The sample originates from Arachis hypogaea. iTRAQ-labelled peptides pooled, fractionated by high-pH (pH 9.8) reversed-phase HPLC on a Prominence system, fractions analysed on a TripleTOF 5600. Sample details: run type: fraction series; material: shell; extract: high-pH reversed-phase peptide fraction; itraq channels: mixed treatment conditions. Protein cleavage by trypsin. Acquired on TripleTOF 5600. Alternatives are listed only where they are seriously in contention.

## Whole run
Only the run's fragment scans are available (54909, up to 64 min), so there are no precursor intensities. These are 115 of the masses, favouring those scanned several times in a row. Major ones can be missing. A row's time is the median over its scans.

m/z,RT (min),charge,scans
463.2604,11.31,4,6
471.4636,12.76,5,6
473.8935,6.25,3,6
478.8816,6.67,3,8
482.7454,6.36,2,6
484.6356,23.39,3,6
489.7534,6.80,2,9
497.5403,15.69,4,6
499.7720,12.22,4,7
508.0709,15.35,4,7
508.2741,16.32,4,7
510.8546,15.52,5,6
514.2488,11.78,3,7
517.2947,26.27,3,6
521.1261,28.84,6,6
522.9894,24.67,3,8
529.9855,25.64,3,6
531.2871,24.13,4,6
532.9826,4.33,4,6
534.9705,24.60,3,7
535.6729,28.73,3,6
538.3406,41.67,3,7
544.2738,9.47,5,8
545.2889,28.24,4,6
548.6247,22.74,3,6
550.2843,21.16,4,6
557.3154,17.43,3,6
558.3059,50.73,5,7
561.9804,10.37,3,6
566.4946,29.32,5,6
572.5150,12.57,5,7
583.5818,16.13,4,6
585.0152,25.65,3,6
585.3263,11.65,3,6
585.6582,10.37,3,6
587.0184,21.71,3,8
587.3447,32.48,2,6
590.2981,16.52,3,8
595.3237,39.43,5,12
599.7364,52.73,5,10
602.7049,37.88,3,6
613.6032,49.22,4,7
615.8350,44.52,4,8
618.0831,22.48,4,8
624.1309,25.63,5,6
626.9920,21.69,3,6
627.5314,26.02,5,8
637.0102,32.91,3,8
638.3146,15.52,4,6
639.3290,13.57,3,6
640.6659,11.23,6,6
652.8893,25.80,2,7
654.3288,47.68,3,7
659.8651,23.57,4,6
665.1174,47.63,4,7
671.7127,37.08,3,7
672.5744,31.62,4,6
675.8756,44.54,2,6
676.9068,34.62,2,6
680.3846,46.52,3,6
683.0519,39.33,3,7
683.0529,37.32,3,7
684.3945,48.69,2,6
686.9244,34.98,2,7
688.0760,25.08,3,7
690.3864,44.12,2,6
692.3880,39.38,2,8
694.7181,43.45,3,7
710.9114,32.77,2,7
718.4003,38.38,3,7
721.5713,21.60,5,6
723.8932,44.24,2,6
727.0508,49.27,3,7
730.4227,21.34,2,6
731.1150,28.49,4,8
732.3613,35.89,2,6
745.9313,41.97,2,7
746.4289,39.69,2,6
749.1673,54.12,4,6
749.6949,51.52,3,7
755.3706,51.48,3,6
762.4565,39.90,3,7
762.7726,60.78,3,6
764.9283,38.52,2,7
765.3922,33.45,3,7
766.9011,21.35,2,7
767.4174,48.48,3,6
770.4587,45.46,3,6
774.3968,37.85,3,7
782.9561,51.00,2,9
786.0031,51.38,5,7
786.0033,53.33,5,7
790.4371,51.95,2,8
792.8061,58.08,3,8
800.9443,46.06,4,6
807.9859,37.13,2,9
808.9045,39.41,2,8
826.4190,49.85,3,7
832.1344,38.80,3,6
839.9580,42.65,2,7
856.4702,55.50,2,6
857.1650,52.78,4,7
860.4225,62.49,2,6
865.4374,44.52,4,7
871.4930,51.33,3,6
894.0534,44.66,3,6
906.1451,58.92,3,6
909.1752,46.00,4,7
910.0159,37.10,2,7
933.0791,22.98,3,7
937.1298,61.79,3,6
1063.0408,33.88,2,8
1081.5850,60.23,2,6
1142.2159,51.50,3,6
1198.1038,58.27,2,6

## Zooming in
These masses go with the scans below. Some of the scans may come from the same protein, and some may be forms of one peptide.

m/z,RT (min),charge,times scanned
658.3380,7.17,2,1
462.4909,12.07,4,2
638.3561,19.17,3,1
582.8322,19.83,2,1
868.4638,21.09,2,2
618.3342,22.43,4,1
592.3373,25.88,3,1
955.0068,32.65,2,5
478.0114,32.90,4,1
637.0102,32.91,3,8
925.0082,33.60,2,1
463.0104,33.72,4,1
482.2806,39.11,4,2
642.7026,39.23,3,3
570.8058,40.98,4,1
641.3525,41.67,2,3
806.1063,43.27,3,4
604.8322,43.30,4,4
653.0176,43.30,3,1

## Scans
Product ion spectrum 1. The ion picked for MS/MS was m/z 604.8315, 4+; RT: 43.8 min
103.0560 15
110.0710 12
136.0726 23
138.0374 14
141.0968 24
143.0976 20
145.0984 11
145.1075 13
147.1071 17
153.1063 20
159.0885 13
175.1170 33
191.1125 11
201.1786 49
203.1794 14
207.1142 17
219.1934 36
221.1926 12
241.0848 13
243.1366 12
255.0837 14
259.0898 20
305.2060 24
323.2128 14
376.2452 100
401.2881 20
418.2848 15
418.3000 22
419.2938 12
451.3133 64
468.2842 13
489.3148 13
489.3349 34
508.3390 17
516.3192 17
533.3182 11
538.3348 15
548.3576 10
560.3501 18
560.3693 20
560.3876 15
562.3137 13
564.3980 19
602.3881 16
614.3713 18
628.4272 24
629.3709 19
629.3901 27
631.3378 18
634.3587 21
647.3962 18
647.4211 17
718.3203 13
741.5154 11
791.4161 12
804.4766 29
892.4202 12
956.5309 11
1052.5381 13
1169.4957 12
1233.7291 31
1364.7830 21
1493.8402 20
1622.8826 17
Sequence: [iTRAQ8plex]-AIASFEEMGIK[iTRAQ8plex]DDLLR (0.99)
Source protein: RNA helicase (Ahy_B04g070458, A0A444ZH12)
Assignments: 175.1170 -> y1, 401.2881 -> y3, 516.3192 -> y4, 631.3378 -> y5, 1233.7291 -> y8, 1364.7830 -> y9, 1493.8402 -> y10, 1622.8826 -> y11, 376.2452 -> b1, 489.3349 -> b2, 560.3693 -> b3, 647.3962 -> b4, 1052.5381 -> b7, 629.3901 -> b4-H2O

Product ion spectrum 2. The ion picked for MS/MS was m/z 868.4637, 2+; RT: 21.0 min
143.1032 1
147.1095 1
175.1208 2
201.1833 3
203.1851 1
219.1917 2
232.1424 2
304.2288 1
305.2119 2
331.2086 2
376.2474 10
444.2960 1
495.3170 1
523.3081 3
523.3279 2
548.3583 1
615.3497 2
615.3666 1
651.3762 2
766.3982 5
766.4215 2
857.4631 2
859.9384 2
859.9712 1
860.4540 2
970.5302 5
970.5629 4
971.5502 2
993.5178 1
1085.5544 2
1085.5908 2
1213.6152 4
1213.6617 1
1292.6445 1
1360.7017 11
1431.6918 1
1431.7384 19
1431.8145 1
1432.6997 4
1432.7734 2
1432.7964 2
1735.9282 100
Sequence: [iTRAQ8plex]-AFQDLNQGNIVGR (0.99)
Source protein: Enoyl reductase (ER) domain-containing protein (Ahy_A03g012282, A0A445DSZ0)
Assignments: 175.1208 -> y1, 232.1424 -> y2, 331.2086 -> y3, 444.2960 -> y4, 615.3497 -> y6, 857.4631 -> y8, 970.5302 -> y9, 1085.5544 -> y10, 1213.6152 -> y11, 1360.7017 -> y12, 376.2474 -> b1, 523.3279 -> b2, 651.3762 -> b3, 766.3982 -> b4, 993.5178 -> b6, 1292.6445 -> b9, 495.3170 -> a2, 859.9712 -> prec-NH3 2+, 1735.9282 -> prec, 305.2119 -> whole tag

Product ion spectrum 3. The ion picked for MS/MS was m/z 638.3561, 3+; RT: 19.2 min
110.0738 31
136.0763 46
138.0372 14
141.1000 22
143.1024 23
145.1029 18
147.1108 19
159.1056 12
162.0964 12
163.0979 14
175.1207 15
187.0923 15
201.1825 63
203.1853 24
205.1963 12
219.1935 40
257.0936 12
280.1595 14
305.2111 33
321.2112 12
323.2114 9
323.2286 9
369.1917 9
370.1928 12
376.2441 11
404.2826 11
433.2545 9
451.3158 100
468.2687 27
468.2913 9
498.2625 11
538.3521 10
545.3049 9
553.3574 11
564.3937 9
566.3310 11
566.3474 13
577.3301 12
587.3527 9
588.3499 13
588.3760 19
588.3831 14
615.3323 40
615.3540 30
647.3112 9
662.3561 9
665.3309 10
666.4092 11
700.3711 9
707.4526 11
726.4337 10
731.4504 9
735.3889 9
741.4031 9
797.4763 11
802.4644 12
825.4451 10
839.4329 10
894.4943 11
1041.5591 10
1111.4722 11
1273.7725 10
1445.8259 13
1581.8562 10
Sequence: [iTRAQ8plex]-YFPLSEAAAAHK[iTRAQ8plex] (0.90)
Source protein: Enoyl reductase (ER) domain-containing protein (Ahy_A10g051035, A0A445BBA4)
Assignments: 451.3158 -> y1, 588.3760 -> y2, 1445.8259 -> y11, 468.2687 -> b1, 615.3540 -> b2, 1041.5591 -> b6, 894.4943 -> b5-H2O, 587.3527 -> a2, 110.0738 -> H immonium, 136.0763 -> Y immonium, 305.2111 -> whole tag

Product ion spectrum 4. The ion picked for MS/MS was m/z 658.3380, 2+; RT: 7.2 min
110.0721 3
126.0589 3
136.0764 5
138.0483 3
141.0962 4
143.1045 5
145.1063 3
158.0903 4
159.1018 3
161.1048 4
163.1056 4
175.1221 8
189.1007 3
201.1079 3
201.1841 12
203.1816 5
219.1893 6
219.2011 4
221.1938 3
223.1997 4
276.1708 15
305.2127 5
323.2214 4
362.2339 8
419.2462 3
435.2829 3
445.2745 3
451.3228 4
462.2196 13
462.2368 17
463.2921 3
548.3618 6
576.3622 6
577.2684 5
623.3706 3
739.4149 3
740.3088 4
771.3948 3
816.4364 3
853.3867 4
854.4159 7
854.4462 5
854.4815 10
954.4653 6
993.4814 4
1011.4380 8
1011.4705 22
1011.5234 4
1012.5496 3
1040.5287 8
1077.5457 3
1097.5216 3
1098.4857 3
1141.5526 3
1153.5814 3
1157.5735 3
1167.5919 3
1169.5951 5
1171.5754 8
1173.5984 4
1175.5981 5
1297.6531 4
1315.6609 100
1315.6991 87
Sequence: [iTRAQ8plex]-GTLYDGETR (0.99)
Source protein: Enoyl reductase (ER) domain-containing protein (Ahy_A03g012282, A0A445DSZ0)
Assignments: 175.1221 -> y1, 276.1708 -> y2, 462.2368 -> y4, 577.2684 -> y5, 740.3088 -> y6, 954.4653 -> y8, 362.2339 -> b1, 576.3622 -> b3, 739.4149 -> b4, 854.4462 -> b5, 1040.5287 -> b7, 1141.5526 -> b8, 158.0903 -> y1-NH3, 445.2745 -> b2-H2O, 435.2829 -> a2, 548.3618 -> a3, 136.0764 -> Y immonium, 305.2127 -> whole tag

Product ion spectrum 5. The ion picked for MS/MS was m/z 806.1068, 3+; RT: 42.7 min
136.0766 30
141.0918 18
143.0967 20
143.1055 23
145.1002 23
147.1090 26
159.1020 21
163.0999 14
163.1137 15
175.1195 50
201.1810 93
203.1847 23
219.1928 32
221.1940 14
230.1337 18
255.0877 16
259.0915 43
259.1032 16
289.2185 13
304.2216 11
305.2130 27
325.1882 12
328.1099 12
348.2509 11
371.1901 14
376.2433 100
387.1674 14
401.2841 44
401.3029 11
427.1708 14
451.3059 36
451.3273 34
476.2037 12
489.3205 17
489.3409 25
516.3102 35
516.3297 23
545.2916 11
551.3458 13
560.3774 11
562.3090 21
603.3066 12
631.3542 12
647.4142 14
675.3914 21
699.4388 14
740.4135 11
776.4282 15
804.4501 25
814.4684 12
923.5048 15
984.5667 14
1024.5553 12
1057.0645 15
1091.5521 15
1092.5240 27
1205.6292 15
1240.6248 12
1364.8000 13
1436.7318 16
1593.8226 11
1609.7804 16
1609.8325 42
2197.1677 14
The same neutral mass as scan 1, in a different charge state. Shared peaks include that scan's b1, b2, b3, y1, y3, y4 and y9.
Sequence: [iTRAQ8plex]-AIASFEEMGIK[iTRAQ8plex]DDLLR (0.99)
Source protein: RNA helicase (Ahy_B04g070458, A0A444ZH12)
Assignments: 175.1195 -> y1, 401.2841 -> y3, 516.3102 -> y4, 1364.8000 -> y9, 376.2433 -> b1, 489.3409 -> b2, 560.3774 -> b3, 647.4142 -> b4, 923.5048 -> b6, 1240.6248 -> b9, 348.2509 -> a1, 305.2130 -> whole tag

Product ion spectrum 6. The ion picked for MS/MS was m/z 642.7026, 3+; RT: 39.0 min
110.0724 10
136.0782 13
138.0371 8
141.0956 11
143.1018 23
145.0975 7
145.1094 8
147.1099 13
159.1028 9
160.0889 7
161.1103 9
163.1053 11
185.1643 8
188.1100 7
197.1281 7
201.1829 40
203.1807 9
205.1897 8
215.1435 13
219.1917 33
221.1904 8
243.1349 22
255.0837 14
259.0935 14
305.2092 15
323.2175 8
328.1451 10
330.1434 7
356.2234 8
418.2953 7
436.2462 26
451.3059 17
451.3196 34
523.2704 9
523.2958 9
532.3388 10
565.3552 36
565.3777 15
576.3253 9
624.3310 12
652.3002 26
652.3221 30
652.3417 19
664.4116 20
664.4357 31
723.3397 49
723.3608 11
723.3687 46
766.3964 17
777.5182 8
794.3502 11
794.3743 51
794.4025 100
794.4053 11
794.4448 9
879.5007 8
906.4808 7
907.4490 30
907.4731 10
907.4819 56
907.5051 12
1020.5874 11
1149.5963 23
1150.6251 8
Sequence: [iTRAQ8plex]-MSEAAILEIVNK[iTRAQ8plex] (0.99)
Source protein: Inositol-1-monophosphatase (Ahy_B03g066265, A0A445A3U1)
Assignments: 451.3196 -> y1, 565.3552 -> y2, 664.4357 -> y3, 777.5182 -> y4, 436.2462 -> b1, 652.3221 -> b3, 723.3687 -> b4, 794.4025 -> b5, 907.4819 -> b6, 1020.5874 -> b7, 1149.5963 -> b8, 624.3310 -> a3

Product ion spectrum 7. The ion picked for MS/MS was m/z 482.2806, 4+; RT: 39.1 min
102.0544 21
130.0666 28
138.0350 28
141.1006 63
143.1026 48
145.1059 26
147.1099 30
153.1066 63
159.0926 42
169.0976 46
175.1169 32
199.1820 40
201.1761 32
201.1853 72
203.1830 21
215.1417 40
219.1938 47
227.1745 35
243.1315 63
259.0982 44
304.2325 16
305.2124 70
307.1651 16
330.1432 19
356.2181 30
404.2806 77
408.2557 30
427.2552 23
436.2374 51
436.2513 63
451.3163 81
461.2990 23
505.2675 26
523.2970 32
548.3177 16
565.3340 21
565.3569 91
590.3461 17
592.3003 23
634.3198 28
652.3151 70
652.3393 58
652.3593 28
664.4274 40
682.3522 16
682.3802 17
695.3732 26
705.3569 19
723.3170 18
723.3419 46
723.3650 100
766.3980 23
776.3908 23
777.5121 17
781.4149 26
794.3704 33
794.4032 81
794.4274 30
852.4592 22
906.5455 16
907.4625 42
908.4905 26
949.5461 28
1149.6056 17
Same neutral mass as scan 6, in a different charge state and at about the same time. Shared peaks include scan 6's b1, b4, b5, b8, y1, y2, y3 and y4.
Sequence: [iTRAQ8plex]-MSEAAILEIVNK[iTRAQ8plex] (0.99)
Source protein: Inositol-1-monophosphatase (Ahy_B03g066265, A0A445A3U1)
Assignments: 451.3163 -> y1, 565.3569 -> y2, 664.4274 -> y3, 777.5121 -> y4, 906.5455 -> y5, 436.2513 -> b1, 652.3393 -> b3, 723.3650 -> b4, 794.4032 -> b5, 1149.6056 -> b8, 505.2675 -> b2-H2O, 634.3198 -> b3-H2O, 705.3569 -> b4-H2O, 776.3908 -> b5-H2O, 408.2557 -> a1, 356.2181 -> internal ILE, 427.2552 -> internal AILE, 102.0544 -> E immonium, 305.2124 -> whole tag

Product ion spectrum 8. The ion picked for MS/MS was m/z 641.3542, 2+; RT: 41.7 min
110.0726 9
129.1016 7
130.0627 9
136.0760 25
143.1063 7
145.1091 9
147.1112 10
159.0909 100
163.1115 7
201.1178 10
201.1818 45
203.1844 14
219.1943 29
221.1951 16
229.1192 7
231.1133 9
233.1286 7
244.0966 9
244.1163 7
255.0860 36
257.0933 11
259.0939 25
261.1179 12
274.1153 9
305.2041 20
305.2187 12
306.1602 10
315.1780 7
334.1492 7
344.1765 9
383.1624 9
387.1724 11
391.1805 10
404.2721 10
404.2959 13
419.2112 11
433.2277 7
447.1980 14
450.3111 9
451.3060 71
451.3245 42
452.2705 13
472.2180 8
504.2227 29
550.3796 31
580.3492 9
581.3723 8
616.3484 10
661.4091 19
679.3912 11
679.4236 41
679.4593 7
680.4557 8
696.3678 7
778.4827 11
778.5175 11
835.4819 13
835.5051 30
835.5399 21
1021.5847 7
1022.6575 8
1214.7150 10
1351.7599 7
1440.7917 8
Sequence: [Acetyl]-AFWGVEVK[iTRAQ8plex] (0.99)
Source protein: peptidylprolyl isomerase (Ahy_B04g068986, A0A444ZBC6)
Assignments: 451.3245 -> y1, 550.3796 -> y2, 679.4236 -> y3, 778.4827 -> y4, 835.5051 -> y5, 1021.5847 -> y6, 261.1179 -> b2, 447.1980 -> b3, 504.2227 -> b4, 661.4091 -> y3-H2O, 233.1286 -> a2, 419.2112 -> a3, 159.0909 -> W immonium

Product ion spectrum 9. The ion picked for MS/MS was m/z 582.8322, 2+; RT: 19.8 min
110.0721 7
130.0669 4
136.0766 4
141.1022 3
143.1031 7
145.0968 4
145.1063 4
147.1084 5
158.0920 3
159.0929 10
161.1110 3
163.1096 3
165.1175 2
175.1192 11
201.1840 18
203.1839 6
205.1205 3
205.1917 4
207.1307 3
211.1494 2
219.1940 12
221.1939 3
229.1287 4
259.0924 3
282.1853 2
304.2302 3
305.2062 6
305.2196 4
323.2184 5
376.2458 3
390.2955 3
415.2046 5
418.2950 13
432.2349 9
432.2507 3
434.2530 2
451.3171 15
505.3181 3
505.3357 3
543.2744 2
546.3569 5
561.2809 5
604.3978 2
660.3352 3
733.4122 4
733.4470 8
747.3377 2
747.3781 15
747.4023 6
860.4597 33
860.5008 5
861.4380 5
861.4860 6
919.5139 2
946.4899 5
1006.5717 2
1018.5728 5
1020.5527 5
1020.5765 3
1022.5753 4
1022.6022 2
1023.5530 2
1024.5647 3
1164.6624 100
Sequence: [iTRAQ8plex]-LSVEWAR (0.99)
Source protein: RRM domain-containing protein (Ahy_A06g027706, A0A445CPJ0)
Assignments: 175.1192 -> y1, 432.2349 -> y3, 561.2809 -> y4, 660.3352 -> y5, 747.3781 -> y6, 418.2950 -> b1, 505.3357 -> b2, 604.3978 -> b3, 733.4470 -> b4, 919.5139 -> b5, 158.0920 -> y1-NH3, 229.1287 -> y2-NH3, 415.2046 -> y3-NH3, 543.2744 -> y4-H2O, 390.2955 -> a1, 1164.6624 -> prec, 159.0929 -> W immonium

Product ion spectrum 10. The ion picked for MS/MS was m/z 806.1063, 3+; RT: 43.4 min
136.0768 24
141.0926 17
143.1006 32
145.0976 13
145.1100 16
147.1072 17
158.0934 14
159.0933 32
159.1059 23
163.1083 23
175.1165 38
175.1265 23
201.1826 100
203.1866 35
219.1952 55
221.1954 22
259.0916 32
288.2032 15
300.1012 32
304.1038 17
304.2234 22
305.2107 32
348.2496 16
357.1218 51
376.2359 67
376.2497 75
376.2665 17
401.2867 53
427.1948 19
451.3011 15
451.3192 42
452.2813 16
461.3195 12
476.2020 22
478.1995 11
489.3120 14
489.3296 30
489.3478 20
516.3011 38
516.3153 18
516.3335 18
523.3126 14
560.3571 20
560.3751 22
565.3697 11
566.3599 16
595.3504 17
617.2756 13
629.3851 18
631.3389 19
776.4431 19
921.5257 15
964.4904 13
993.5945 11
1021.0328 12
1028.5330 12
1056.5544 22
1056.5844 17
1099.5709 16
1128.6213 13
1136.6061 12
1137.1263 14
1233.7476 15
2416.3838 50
Same neutral mass as scan 1, at another charge and at about the same time. Recurring here: scan 1's b1, b2, b3, y1, y3, y4, y5 and y8.
Sequence: [iTRAQ8plex]-AIASFEEMGIK[iTRAQ8plex]DDLLR (0.98)
Source protein: RNA helicase (Ahy_B04g070458, A0A444ZH12)
Assignments: 175.1165 -> y1, 288.2032 -> y2, 401.2867 -> y3, 516.3153 -> y4, 631.3389 -> y5, 1233.7476 -> y8, 964.4904 -> y14 2+, 1021.0328 -> y15 2+, 376.2497 -> b1, 489.3296 -> b2, 560.3751 -> b3, 158.0934 -> y1-NH3, 523.3126 -> y6-H2O 2+, 629.3851 -> b4-H2O, 1056.5544 -> b14-NH3 2+, 348.2496 -> a1, 776.4431 -> internal IK[iTRAQ8plex]DD, 305.2107 -> whole tag

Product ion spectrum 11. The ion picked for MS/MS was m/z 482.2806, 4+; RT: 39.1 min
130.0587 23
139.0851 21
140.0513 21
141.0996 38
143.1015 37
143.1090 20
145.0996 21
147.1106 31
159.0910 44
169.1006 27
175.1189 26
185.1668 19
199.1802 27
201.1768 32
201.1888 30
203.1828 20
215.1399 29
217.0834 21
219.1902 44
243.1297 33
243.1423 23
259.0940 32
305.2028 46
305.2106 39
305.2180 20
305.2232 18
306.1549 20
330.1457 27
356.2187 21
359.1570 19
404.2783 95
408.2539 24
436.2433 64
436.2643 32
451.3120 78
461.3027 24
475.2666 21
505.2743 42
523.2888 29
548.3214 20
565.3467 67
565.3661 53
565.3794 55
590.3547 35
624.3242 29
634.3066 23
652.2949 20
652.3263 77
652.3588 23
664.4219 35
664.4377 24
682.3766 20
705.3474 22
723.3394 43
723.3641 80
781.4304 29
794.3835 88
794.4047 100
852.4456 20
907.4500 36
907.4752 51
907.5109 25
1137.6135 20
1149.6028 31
The same precursor as scan 7 and at about the same time. Recurring here: scan 7's b3, b4, b5, b8, y1, y2 and y3.
Sequence: [iTRAQ8plex]-MSEAAILEIVNK[iTRAQ8plex] (0.99)
Source protein: Inositol-1-monophosphatase (Ahy_B03g066265, A0A445A3U1)
Assignments: 451.3120 -> y1, 565.3661 -> y2, 664.4219 -> y3, 523.2888 -> b2, 652.3263 -> b3, 723.3641 -> b4, 794.4047 -> b5, 907.4752 -> b6, 1149.6028 -> b8, 505.2743 -> b2-H2O, 634.3066 -> b3-H2O, 705.3474 -> b4-H2O, 408.2539 -> a1, 624.3242 -> a3, 356.2187 -> internal ILE, 359.1570 -> internal SEAA, 305.2106 -> whole tag

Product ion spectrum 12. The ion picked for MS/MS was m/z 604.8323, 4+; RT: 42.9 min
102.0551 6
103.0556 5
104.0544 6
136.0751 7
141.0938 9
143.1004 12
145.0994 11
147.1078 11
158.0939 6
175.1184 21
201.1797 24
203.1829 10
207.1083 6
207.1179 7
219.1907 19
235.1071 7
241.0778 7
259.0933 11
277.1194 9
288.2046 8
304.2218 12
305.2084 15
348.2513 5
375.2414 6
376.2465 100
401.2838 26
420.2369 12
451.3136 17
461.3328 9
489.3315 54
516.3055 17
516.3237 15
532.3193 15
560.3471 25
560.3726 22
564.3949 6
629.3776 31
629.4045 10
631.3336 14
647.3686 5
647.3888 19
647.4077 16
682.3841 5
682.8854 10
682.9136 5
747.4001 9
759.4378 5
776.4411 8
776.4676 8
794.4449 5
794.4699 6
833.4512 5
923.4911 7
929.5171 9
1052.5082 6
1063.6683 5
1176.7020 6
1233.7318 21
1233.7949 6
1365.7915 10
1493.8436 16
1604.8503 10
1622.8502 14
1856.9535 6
The same neutral mass as scan 5, at another charge and at about the same time. Recurring here: that scan's b1, b2, b3, b4, b6, y1, y3 and y4.
Sequence: [iTRAQ8plex]-AIASFEEMGIK[iTRAQ8plex]DDLLR (0.99)
Source protein: RNA helicase (Ahy_B04g070458, A0A444ZH12)
Assignments: 175.1184 -> y1, 288.2046 -> y2, 401.2838 -> y3, 516.3055 -> y4, 631.3336 -> y5, 532.3193 -> y6 2+, 1176.7020 -> y7, 1233.7318 -> y8, 682.8854 -> y9 2+, 1493.8436 -> y10, 747.4001 -> y10 2+, 1622.8502 -> y11, 1856.9535 -> y13, 376.2465 -> b1, 489.3315 -> b2, 560.3726 -> b3, 647.4077 -> b4, 794.4699 -> b5, 923.4911 -> b6, 158.0939 -> y1-NH3, 1604.8503 -> y11-H2O, 629.4045 -> b4-H2O, 776.4676 -> b5-H2O, 348.2513 -> a1, 461.3328 -> a2, 235.1071 -> internal SF, 776.4411 -> internal IK[iTRAQ8plex]DD, 102.0551 -> E immonium, 104.0544 -> M immonium, 305.2084 -> whole tag

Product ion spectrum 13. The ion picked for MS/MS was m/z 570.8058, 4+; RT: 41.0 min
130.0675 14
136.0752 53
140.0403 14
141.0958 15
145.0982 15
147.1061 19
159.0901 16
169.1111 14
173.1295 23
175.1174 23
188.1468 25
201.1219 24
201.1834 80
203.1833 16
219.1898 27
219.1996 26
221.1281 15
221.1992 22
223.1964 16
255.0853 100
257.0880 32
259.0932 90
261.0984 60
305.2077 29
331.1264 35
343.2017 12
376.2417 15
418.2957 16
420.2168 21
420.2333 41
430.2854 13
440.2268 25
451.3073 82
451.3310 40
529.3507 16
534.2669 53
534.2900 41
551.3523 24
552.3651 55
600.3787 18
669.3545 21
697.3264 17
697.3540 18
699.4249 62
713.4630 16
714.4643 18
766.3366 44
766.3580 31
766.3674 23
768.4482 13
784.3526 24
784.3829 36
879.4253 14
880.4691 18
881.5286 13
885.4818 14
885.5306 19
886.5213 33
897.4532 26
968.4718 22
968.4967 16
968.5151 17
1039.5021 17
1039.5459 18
Sequence: [iTRAQ8plex]-DNYSLAAVTNDIFTK[iTRAQ8plex] (0.99)
Source protein: Urease accessory protein G (Ahy_B03g062090, A0A444ZT13)
Assignments: 552.3651 -> y2, 699.4249 -> y3, 420.2333 -> b1, 534.2900 -> b2, 697.3540 -> b3, 784.3829 -> b4, 897.4532 -> b5, 968.4967 -> b6, 1039.5459 -> b7, 766.3674 -> b4-H2O, 669.3545 -> a3, 331.1264 -> internal TND, 136.0752 -> Y immonium

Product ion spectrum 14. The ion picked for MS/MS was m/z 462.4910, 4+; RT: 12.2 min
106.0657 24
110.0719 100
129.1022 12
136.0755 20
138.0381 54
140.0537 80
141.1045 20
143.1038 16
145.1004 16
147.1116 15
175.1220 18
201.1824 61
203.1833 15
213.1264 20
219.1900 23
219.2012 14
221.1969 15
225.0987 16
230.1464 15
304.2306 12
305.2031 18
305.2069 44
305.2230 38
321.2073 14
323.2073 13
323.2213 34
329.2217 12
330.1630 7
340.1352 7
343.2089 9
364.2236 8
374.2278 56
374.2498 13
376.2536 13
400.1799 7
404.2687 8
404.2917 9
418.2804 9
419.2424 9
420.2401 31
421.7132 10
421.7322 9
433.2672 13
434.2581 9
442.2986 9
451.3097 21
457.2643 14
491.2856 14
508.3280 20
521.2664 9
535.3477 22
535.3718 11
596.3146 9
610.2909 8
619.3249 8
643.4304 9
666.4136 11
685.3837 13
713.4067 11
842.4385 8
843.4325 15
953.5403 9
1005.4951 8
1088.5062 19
Sequence: no peptide assigned

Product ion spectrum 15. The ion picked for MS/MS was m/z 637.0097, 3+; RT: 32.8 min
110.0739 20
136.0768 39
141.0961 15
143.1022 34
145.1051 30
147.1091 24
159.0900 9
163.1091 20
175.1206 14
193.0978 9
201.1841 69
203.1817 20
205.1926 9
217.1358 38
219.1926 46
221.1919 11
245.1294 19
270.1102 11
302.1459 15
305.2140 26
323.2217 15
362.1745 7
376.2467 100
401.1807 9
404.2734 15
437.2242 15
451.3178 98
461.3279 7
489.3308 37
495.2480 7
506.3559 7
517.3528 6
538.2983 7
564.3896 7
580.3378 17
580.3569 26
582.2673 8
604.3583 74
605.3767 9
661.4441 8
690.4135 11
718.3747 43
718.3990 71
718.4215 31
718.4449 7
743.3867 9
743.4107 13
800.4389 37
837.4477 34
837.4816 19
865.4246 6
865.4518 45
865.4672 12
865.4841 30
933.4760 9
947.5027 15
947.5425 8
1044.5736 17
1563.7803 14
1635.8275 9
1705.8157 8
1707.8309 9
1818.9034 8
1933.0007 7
Sequence: [iTRAQ8plex]-ALDNFPFGYEK[iTRAQ8plex] (0.99)
Source protein: RRM domain-containing protein (Ahy_A06g027706, A0A445CPJ0)
Assignments: 451.3178 -> y1, 580.3569 -> y2, 743.4107 -> y3, 800.4389 -> y4, 947.5027 -> y5, 376.2467 -> b1, 489.3308 -> b2, 604.3583 -> b3, 718.3990 -> b4, 865.4672 -> b5, 302.1459 -> internal PFG, 136.0768 -> Y immonium

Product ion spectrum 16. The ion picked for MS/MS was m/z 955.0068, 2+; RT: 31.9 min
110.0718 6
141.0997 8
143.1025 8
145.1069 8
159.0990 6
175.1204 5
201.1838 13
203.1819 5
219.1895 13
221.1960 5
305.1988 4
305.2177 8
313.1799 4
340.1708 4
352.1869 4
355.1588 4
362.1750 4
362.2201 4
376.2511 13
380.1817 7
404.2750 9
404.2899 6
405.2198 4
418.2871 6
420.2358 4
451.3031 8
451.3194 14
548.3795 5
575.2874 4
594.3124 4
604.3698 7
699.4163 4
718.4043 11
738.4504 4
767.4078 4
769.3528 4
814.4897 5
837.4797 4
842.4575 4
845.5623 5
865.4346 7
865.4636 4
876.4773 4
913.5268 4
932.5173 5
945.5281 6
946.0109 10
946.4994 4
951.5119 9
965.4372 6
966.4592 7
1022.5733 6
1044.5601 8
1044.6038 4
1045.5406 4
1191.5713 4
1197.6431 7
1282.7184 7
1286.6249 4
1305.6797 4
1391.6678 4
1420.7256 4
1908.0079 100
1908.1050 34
The same neutral mass as scan 15, at another charge. The peaks in common include scan 15's b1, b3, b4, b5 and y1.
Sequence: [iTRAQ8plex]-ALDNFPFGYEK[iTRAQ8plex] (0.99)
Source protein: RRM domain-containing protein (Ahy_A06g027706, A0A445CPJ0)
Assignments: 451.3194 -> y1, 1044.5601 -> y6, 1305.6797 -> y8, 1420.7256 -> y9, 767.4078 -> y10 2+, 376.2511 -> b1, 604.3698 -> b3, 718.4043 -> b4, 865.4636 -> b5, 837.4797 -> a5, 946.0109 -> prec-H2O 2+, 946.4994 -> prec-NH3 2+

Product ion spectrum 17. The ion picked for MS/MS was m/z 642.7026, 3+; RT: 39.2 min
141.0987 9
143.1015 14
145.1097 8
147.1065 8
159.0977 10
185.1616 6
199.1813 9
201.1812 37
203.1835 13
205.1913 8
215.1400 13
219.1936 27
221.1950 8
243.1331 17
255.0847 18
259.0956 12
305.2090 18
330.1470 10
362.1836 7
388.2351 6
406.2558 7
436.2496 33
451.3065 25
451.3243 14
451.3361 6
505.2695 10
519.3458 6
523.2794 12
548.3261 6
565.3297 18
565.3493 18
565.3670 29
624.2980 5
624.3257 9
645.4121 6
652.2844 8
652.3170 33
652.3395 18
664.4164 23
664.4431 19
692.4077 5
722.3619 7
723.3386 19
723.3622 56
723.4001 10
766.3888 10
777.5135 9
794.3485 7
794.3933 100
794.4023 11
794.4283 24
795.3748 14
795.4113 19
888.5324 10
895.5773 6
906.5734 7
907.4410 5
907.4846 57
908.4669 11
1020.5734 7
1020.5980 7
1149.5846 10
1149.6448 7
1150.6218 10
Same precursor as scan 6 and at about the same time. Shared peaks include that scan's b3, b4, b5, b6, b7, y1, y2 and y4.
Sequence: [iTRAQ8plex]-MSEAAILEIVNK[iTRAQ8plex] (0.99)
Source protein: Inositol-1-monophosphatase (Ahy_B03g066265, A0A445A3U1)
Assignments: 451.3243 -> y1, 565.3670 -> y2, 664.4164 -> y3, 777.5135 -> y4, 906.5734 -> y5, 436.2496 -> b1, 523.2794 -> b2, 652.3170 -> b3, 723.3622 -> b4, 794.4023 -> b5, 907.4846 -> b6, 1020.5734 -> b7, 548.3261 -> y2-NH3, 888.5324 -> y5-H2O, 505.2695 -> b2-H2O, 624.3257 -> a3

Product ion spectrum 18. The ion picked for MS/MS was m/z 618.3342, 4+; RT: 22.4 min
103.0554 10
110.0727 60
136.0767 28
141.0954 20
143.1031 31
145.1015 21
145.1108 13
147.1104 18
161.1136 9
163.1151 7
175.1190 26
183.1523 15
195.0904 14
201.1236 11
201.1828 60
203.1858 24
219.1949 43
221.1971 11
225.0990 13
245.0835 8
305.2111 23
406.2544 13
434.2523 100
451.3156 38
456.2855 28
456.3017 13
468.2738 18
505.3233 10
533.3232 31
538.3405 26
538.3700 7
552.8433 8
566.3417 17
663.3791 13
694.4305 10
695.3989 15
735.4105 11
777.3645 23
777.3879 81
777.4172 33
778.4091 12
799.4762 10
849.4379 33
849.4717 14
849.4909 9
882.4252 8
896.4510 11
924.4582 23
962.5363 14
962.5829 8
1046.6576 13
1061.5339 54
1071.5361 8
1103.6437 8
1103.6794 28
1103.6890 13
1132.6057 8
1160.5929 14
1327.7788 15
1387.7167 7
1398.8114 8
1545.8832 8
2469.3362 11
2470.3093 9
Sequence: [iTRAQ8plex]-EVEDFFASHGGTK[iTRAQ8plex]PIAR as its M+1 isotope (0.90)
Source protein: Aminopeptidase (Ahy_A07g033251, A0A445C8Y0)
Assignments: 175.1190 -> y1, 456.2855 -> y4, 1046.6576 -> y7, 1103.6794 -> y8, 1327.7788 -> y10, 1398.8114 -> y11, 1545.8832 -> y12, 434.2523 -> b1, 533.3232 -> b2, 777.3879 -> b4, 924.4582 -> b5, 1071.5361 -> b6, 406.2544 -> a1, 505.3233 -> a2, 2469.3362 -> prec, 110.0727 -> H immonium, 305.2111 -> whole tag

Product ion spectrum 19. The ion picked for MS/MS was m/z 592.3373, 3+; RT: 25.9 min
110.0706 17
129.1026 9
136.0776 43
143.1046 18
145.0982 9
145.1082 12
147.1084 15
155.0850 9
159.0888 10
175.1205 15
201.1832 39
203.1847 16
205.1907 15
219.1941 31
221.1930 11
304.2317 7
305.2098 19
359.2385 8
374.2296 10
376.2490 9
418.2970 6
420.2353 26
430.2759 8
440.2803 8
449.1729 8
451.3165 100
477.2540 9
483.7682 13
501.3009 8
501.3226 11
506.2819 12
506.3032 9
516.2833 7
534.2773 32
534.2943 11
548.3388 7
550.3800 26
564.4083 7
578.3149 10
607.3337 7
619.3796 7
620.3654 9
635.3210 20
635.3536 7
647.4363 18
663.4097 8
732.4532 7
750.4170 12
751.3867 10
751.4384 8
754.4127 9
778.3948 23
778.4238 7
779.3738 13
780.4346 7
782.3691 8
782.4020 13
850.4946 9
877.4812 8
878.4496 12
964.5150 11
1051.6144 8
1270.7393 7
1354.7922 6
Sequence: [iTRAQ8plex]-DGGPFVFAQVK[iTRAQ8plex] as its M+2 isotope (0.98)
Source protein: Urease accessory protein G (Ahy_B03g062090, A0A444ZT13)
Assignments: 451.3165 -> y1, 550.3800 -> y2, 620.3654 -> y8 2+, 420.2353 -> b1, 477.2540 -> b2, 534.2773 -> b3, 778.3948 -> b5, 732.4532 -> y4-NH3, 506.2819 -> a3, 305.2098 -> whole tag

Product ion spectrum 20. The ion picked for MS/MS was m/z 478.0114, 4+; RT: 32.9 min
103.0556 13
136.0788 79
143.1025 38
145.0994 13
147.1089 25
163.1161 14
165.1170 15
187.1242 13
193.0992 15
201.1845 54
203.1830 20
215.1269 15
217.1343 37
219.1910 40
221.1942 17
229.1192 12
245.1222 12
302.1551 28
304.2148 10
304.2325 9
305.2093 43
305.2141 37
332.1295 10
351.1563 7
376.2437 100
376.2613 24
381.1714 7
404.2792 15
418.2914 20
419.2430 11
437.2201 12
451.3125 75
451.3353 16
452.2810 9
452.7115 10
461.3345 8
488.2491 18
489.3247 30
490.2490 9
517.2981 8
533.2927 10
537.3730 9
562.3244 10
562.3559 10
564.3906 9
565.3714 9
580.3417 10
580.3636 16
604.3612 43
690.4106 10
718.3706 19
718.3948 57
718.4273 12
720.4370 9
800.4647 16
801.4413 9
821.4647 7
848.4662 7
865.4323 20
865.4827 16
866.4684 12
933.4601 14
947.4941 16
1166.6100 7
The same neutral mass as scan 15, at another charge and at about the same time. The peaks in common include scan 15's b1, b2, b3, b4, b5, y1, y2 and y5.
Sequence: [iTRAQ8plex]-ALDNFPFGYEK[iTRAQ8plex] (0.99)
Source protein: RRM domain-containing protein (Ahy_A06g027706, A0A445CPJ0)
Assignments: 451.3125 -> y1, 580.3636 -> y2, 947.4941 -> y5, 376.2437 -> b1, 489.3247 -> b2, 604.3612 -> b3, 718.3948 -> b4, 865.4827 -> b5, 1166.6100 -> b8, 562.3559 -> y2-H2O, 461.3345 -> a2, 305.2093 -> whole tag

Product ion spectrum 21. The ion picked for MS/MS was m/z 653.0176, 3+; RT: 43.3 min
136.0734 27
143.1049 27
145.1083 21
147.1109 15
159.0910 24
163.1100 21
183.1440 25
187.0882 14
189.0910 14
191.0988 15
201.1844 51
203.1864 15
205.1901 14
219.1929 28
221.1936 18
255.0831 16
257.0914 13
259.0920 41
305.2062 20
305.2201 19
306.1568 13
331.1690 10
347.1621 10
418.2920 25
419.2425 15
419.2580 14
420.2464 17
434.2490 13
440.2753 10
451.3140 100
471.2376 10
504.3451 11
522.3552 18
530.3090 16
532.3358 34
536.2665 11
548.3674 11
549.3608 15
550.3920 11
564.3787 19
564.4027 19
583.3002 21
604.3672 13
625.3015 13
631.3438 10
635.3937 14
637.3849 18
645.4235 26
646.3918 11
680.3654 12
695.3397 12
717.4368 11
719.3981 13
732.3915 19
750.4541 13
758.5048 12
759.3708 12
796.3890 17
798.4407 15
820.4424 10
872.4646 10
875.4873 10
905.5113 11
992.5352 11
Sequence: unidentified

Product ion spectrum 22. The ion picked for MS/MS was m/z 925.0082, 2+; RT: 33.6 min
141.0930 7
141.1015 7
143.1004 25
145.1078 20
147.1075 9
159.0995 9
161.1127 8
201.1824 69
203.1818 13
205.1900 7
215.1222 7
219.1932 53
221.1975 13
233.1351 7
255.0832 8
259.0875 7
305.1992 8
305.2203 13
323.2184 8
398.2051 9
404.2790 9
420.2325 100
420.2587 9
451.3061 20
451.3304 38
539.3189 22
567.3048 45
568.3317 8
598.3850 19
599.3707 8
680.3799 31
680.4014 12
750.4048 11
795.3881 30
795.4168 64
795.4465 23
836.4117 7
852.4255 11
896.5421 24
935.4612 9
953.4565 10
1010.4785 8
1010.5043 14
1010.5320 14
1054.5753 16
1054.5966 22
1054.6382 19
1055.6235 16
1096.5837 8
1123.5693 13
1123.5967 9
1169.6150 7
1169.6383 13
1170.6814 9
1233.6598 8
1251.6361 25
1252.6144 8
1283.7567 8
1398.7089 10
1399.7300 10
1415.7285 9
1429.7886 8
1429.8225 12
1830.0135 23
Sequence: [iTRAQ8plex]-DFLDGTGLQFK[iTRAQ8plex] (0.99)
Source protein: Uncharacterized protein (Ahy_A07g036323, A0A445CFV6)
Assignments: 598.3850 -> y2, 896.5421 -> y5, 1054.6382 -> y7, 1169.6383 -> y8, 1429.7886 -> y10, 420.2325 -> b1, 567.3048 -> b2, 680.4014 -> b3, 795.4168 -> b4, 852.4255 -> b5, 1010.5043 -> b7, 1123.5967 -> b8, 1251.6361 -> b9, 1398.7089 -> b10, 935.4612 -> b6-H2O, 1233.6598 -> b9-H2O, 539.3189 -> a2

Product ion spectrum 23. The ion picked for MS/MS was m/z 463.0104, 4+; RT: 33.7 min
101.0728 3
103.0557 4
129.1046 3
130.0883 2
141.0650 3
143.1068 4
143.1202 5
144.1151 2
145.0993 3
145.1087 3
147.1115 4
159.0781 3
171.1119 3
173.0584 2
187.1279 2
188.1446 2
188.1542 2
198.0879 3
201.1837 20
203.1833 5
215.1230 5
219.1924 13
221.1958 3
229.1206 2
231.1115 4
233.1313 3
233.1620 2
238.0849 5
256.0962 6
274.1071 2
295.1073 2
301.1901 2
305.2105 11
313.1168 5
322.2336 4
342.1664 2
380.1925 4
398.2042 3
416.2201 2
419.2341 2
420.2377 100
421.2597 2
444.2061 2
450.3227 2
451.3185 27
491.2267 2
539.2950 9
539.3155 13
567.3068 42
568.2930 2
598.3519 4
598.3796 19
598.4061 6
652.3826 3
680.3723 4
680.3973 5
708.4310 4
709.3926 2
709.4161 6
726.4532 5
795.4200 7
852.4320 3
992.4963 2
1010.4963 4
The same neutral mass as scan 22, at another charge and at about the same time. The peaks in common include that scan's b1, b2, b3, b4, b5, b7 and y2.
Sequence: [iTRAQ8plex]-DFLDGTGLQFK[iTRAQ8plex] (0.99)
Source protein: Uncharacterized protein (Ahy_A07g036323, A0A445CFV6)
Assignments: 451.3185 -> y1, 598.3796 -> y2, 726.4532 -> y3, 420.2377 -> b1, 567.3068 -> b2, 680.3973 -> b3, 795.4200 -> b4, 852.4320 -> b5, 1010.4963 -> b7, 708.4310 -> y3-H2O, 709.4161 -> y3-NH3, 992.4963 -> b7-H2O, 539.3155 -> a2, 171.1119 -> internal GL, 305.2105 -> whole tag

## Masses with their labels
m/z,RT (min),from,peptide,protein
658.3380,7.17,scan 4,[iTRAQ8plex]-GTLYDGETR,Enoyl reductase (ER) domain-containing protein (A0A445DSZ0)
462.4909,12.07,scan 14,unassigned,-
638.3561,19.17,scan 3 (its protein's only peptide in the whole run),[iTRAQ8plex]-YFPLSEAAAAHK[iTRAQ8plex],Enoyl reductase (ER) domain-containing protein (A0A445BBA4) (rests on one peptide)
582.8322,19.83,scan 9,[iTRAQ8plex]-LSVEWAR,RRM domain-containing protein (A0A445CPJ0)
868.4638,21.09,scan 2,[iTRAQ8plex]-AFQDLNQGNIVGR,Enoyl reductase (ER) domain-containing protein (A0A445DSZ0)
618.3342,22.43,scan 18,[iTRAQ8plex]-EVEDFFASHGGTK[iTRAQ8plex]PIAR as its M+1 isotope,Aminopeptidase (A0A445C8Y0)
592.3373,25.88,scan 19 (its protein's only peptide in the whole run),[iTRAQ8plex]-DGGPFVFAQVK[iTRAQ8plex] as its M+2 isotope,Urease accessory protein G (A0A444ZT13) (rests on one peptide)
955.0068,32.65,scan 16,[iTRAQ8plex]-ALDNFPFGYEK[iTRAQ8plex],RRM domain-containing protein (A0A445CPJ0)
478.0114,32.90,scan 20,[iTRAQ8plex]-ALDNFPFGYEK[iTRAQ8plex],RRM domain-containing protein (A0A445CPJ0)
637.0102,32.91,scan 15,[iTRAQ8plex]-ALDNFPFGYEK[iTRAQ8plex],RRM domain-containing protein (A0A445CPJ0)
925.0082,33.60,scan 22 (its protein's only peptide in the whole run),[iTRAQ8plex]-DFLDGTGLQFK[iTRAQ8plex],Uncharacterized protein (A0A445CFV6) (rests on one peptide)
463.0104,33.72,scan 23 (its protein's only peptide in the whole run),[iTRAQ8plex]-DFLDGTGLQFK[iTRAQ8plex],Uncharacterized protein (A0A445CFV6) (rests on one peptide)
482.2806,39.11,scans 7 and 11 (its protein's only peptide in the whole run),[iTRAQ8plex]-MSEAAILEIVNK[iTRAQ8plex],Inositol-1-monophosphatase (A0A445A3U1) (rests on one peptide)
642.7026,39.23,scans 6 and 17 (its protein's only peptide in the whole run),[iTRAQ8plex]-MSEAAILEIVNK[iTRAQ8plex],Inositol-1-monophosphatase (A0A445A3U1) (rests on one peptide)
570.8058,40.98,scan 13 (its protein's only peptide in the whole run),[iTRAQ8plex]-DNYSLAAVTNDIFTK[iTRAQ8plex],Urease accessory protein G (A0A444ZT13) (rests on one peptide)
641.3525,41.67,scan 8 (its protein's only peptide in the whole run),[Acetyl]-AFWGVEVK[iTRAQ8plex],peptidylprolyl isomerase (A0A444ZBC6) (rests on one peptide)
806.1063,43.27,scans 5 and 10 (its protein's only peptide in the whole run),[iTRAQ8plex]-AIASFEEMGIK[iTRAQ8plex]DDLLR,RNA helicase (A0A444ZH12) (rests on one peptide)
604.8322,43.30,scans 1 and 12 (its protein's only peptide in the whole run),[iTRAQ8plex]-AIASFEEMGIK[iTRAQ8plex]DDLLR,RNA helicase (A0A444ZH12) (rests on one peptide)
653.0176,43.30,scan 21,unassigned,-

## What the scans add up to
- Scans 2 and 4: 2 peptides of Enoyl reductase (ER) domain-containing protein (Ahy_A03g012282, A0A445DSZ0). These scans cover residues 177-185 and 412-424 of its 430 residues.
- Scans 9, 15, 16 and 20: 2 peptides of RRM domain-containing protein (Ahy_A06g027706, A0A445CPJ0). These scans cover residues 64-74 and 77-83 of its 284 residues.
- Scans 13 and 19: 2 peptides of Urease accessory protein G (Ahy_B03g062090, A0A444ZT13). These scans cover residues 102-116 and 243-253 of its 278 residues.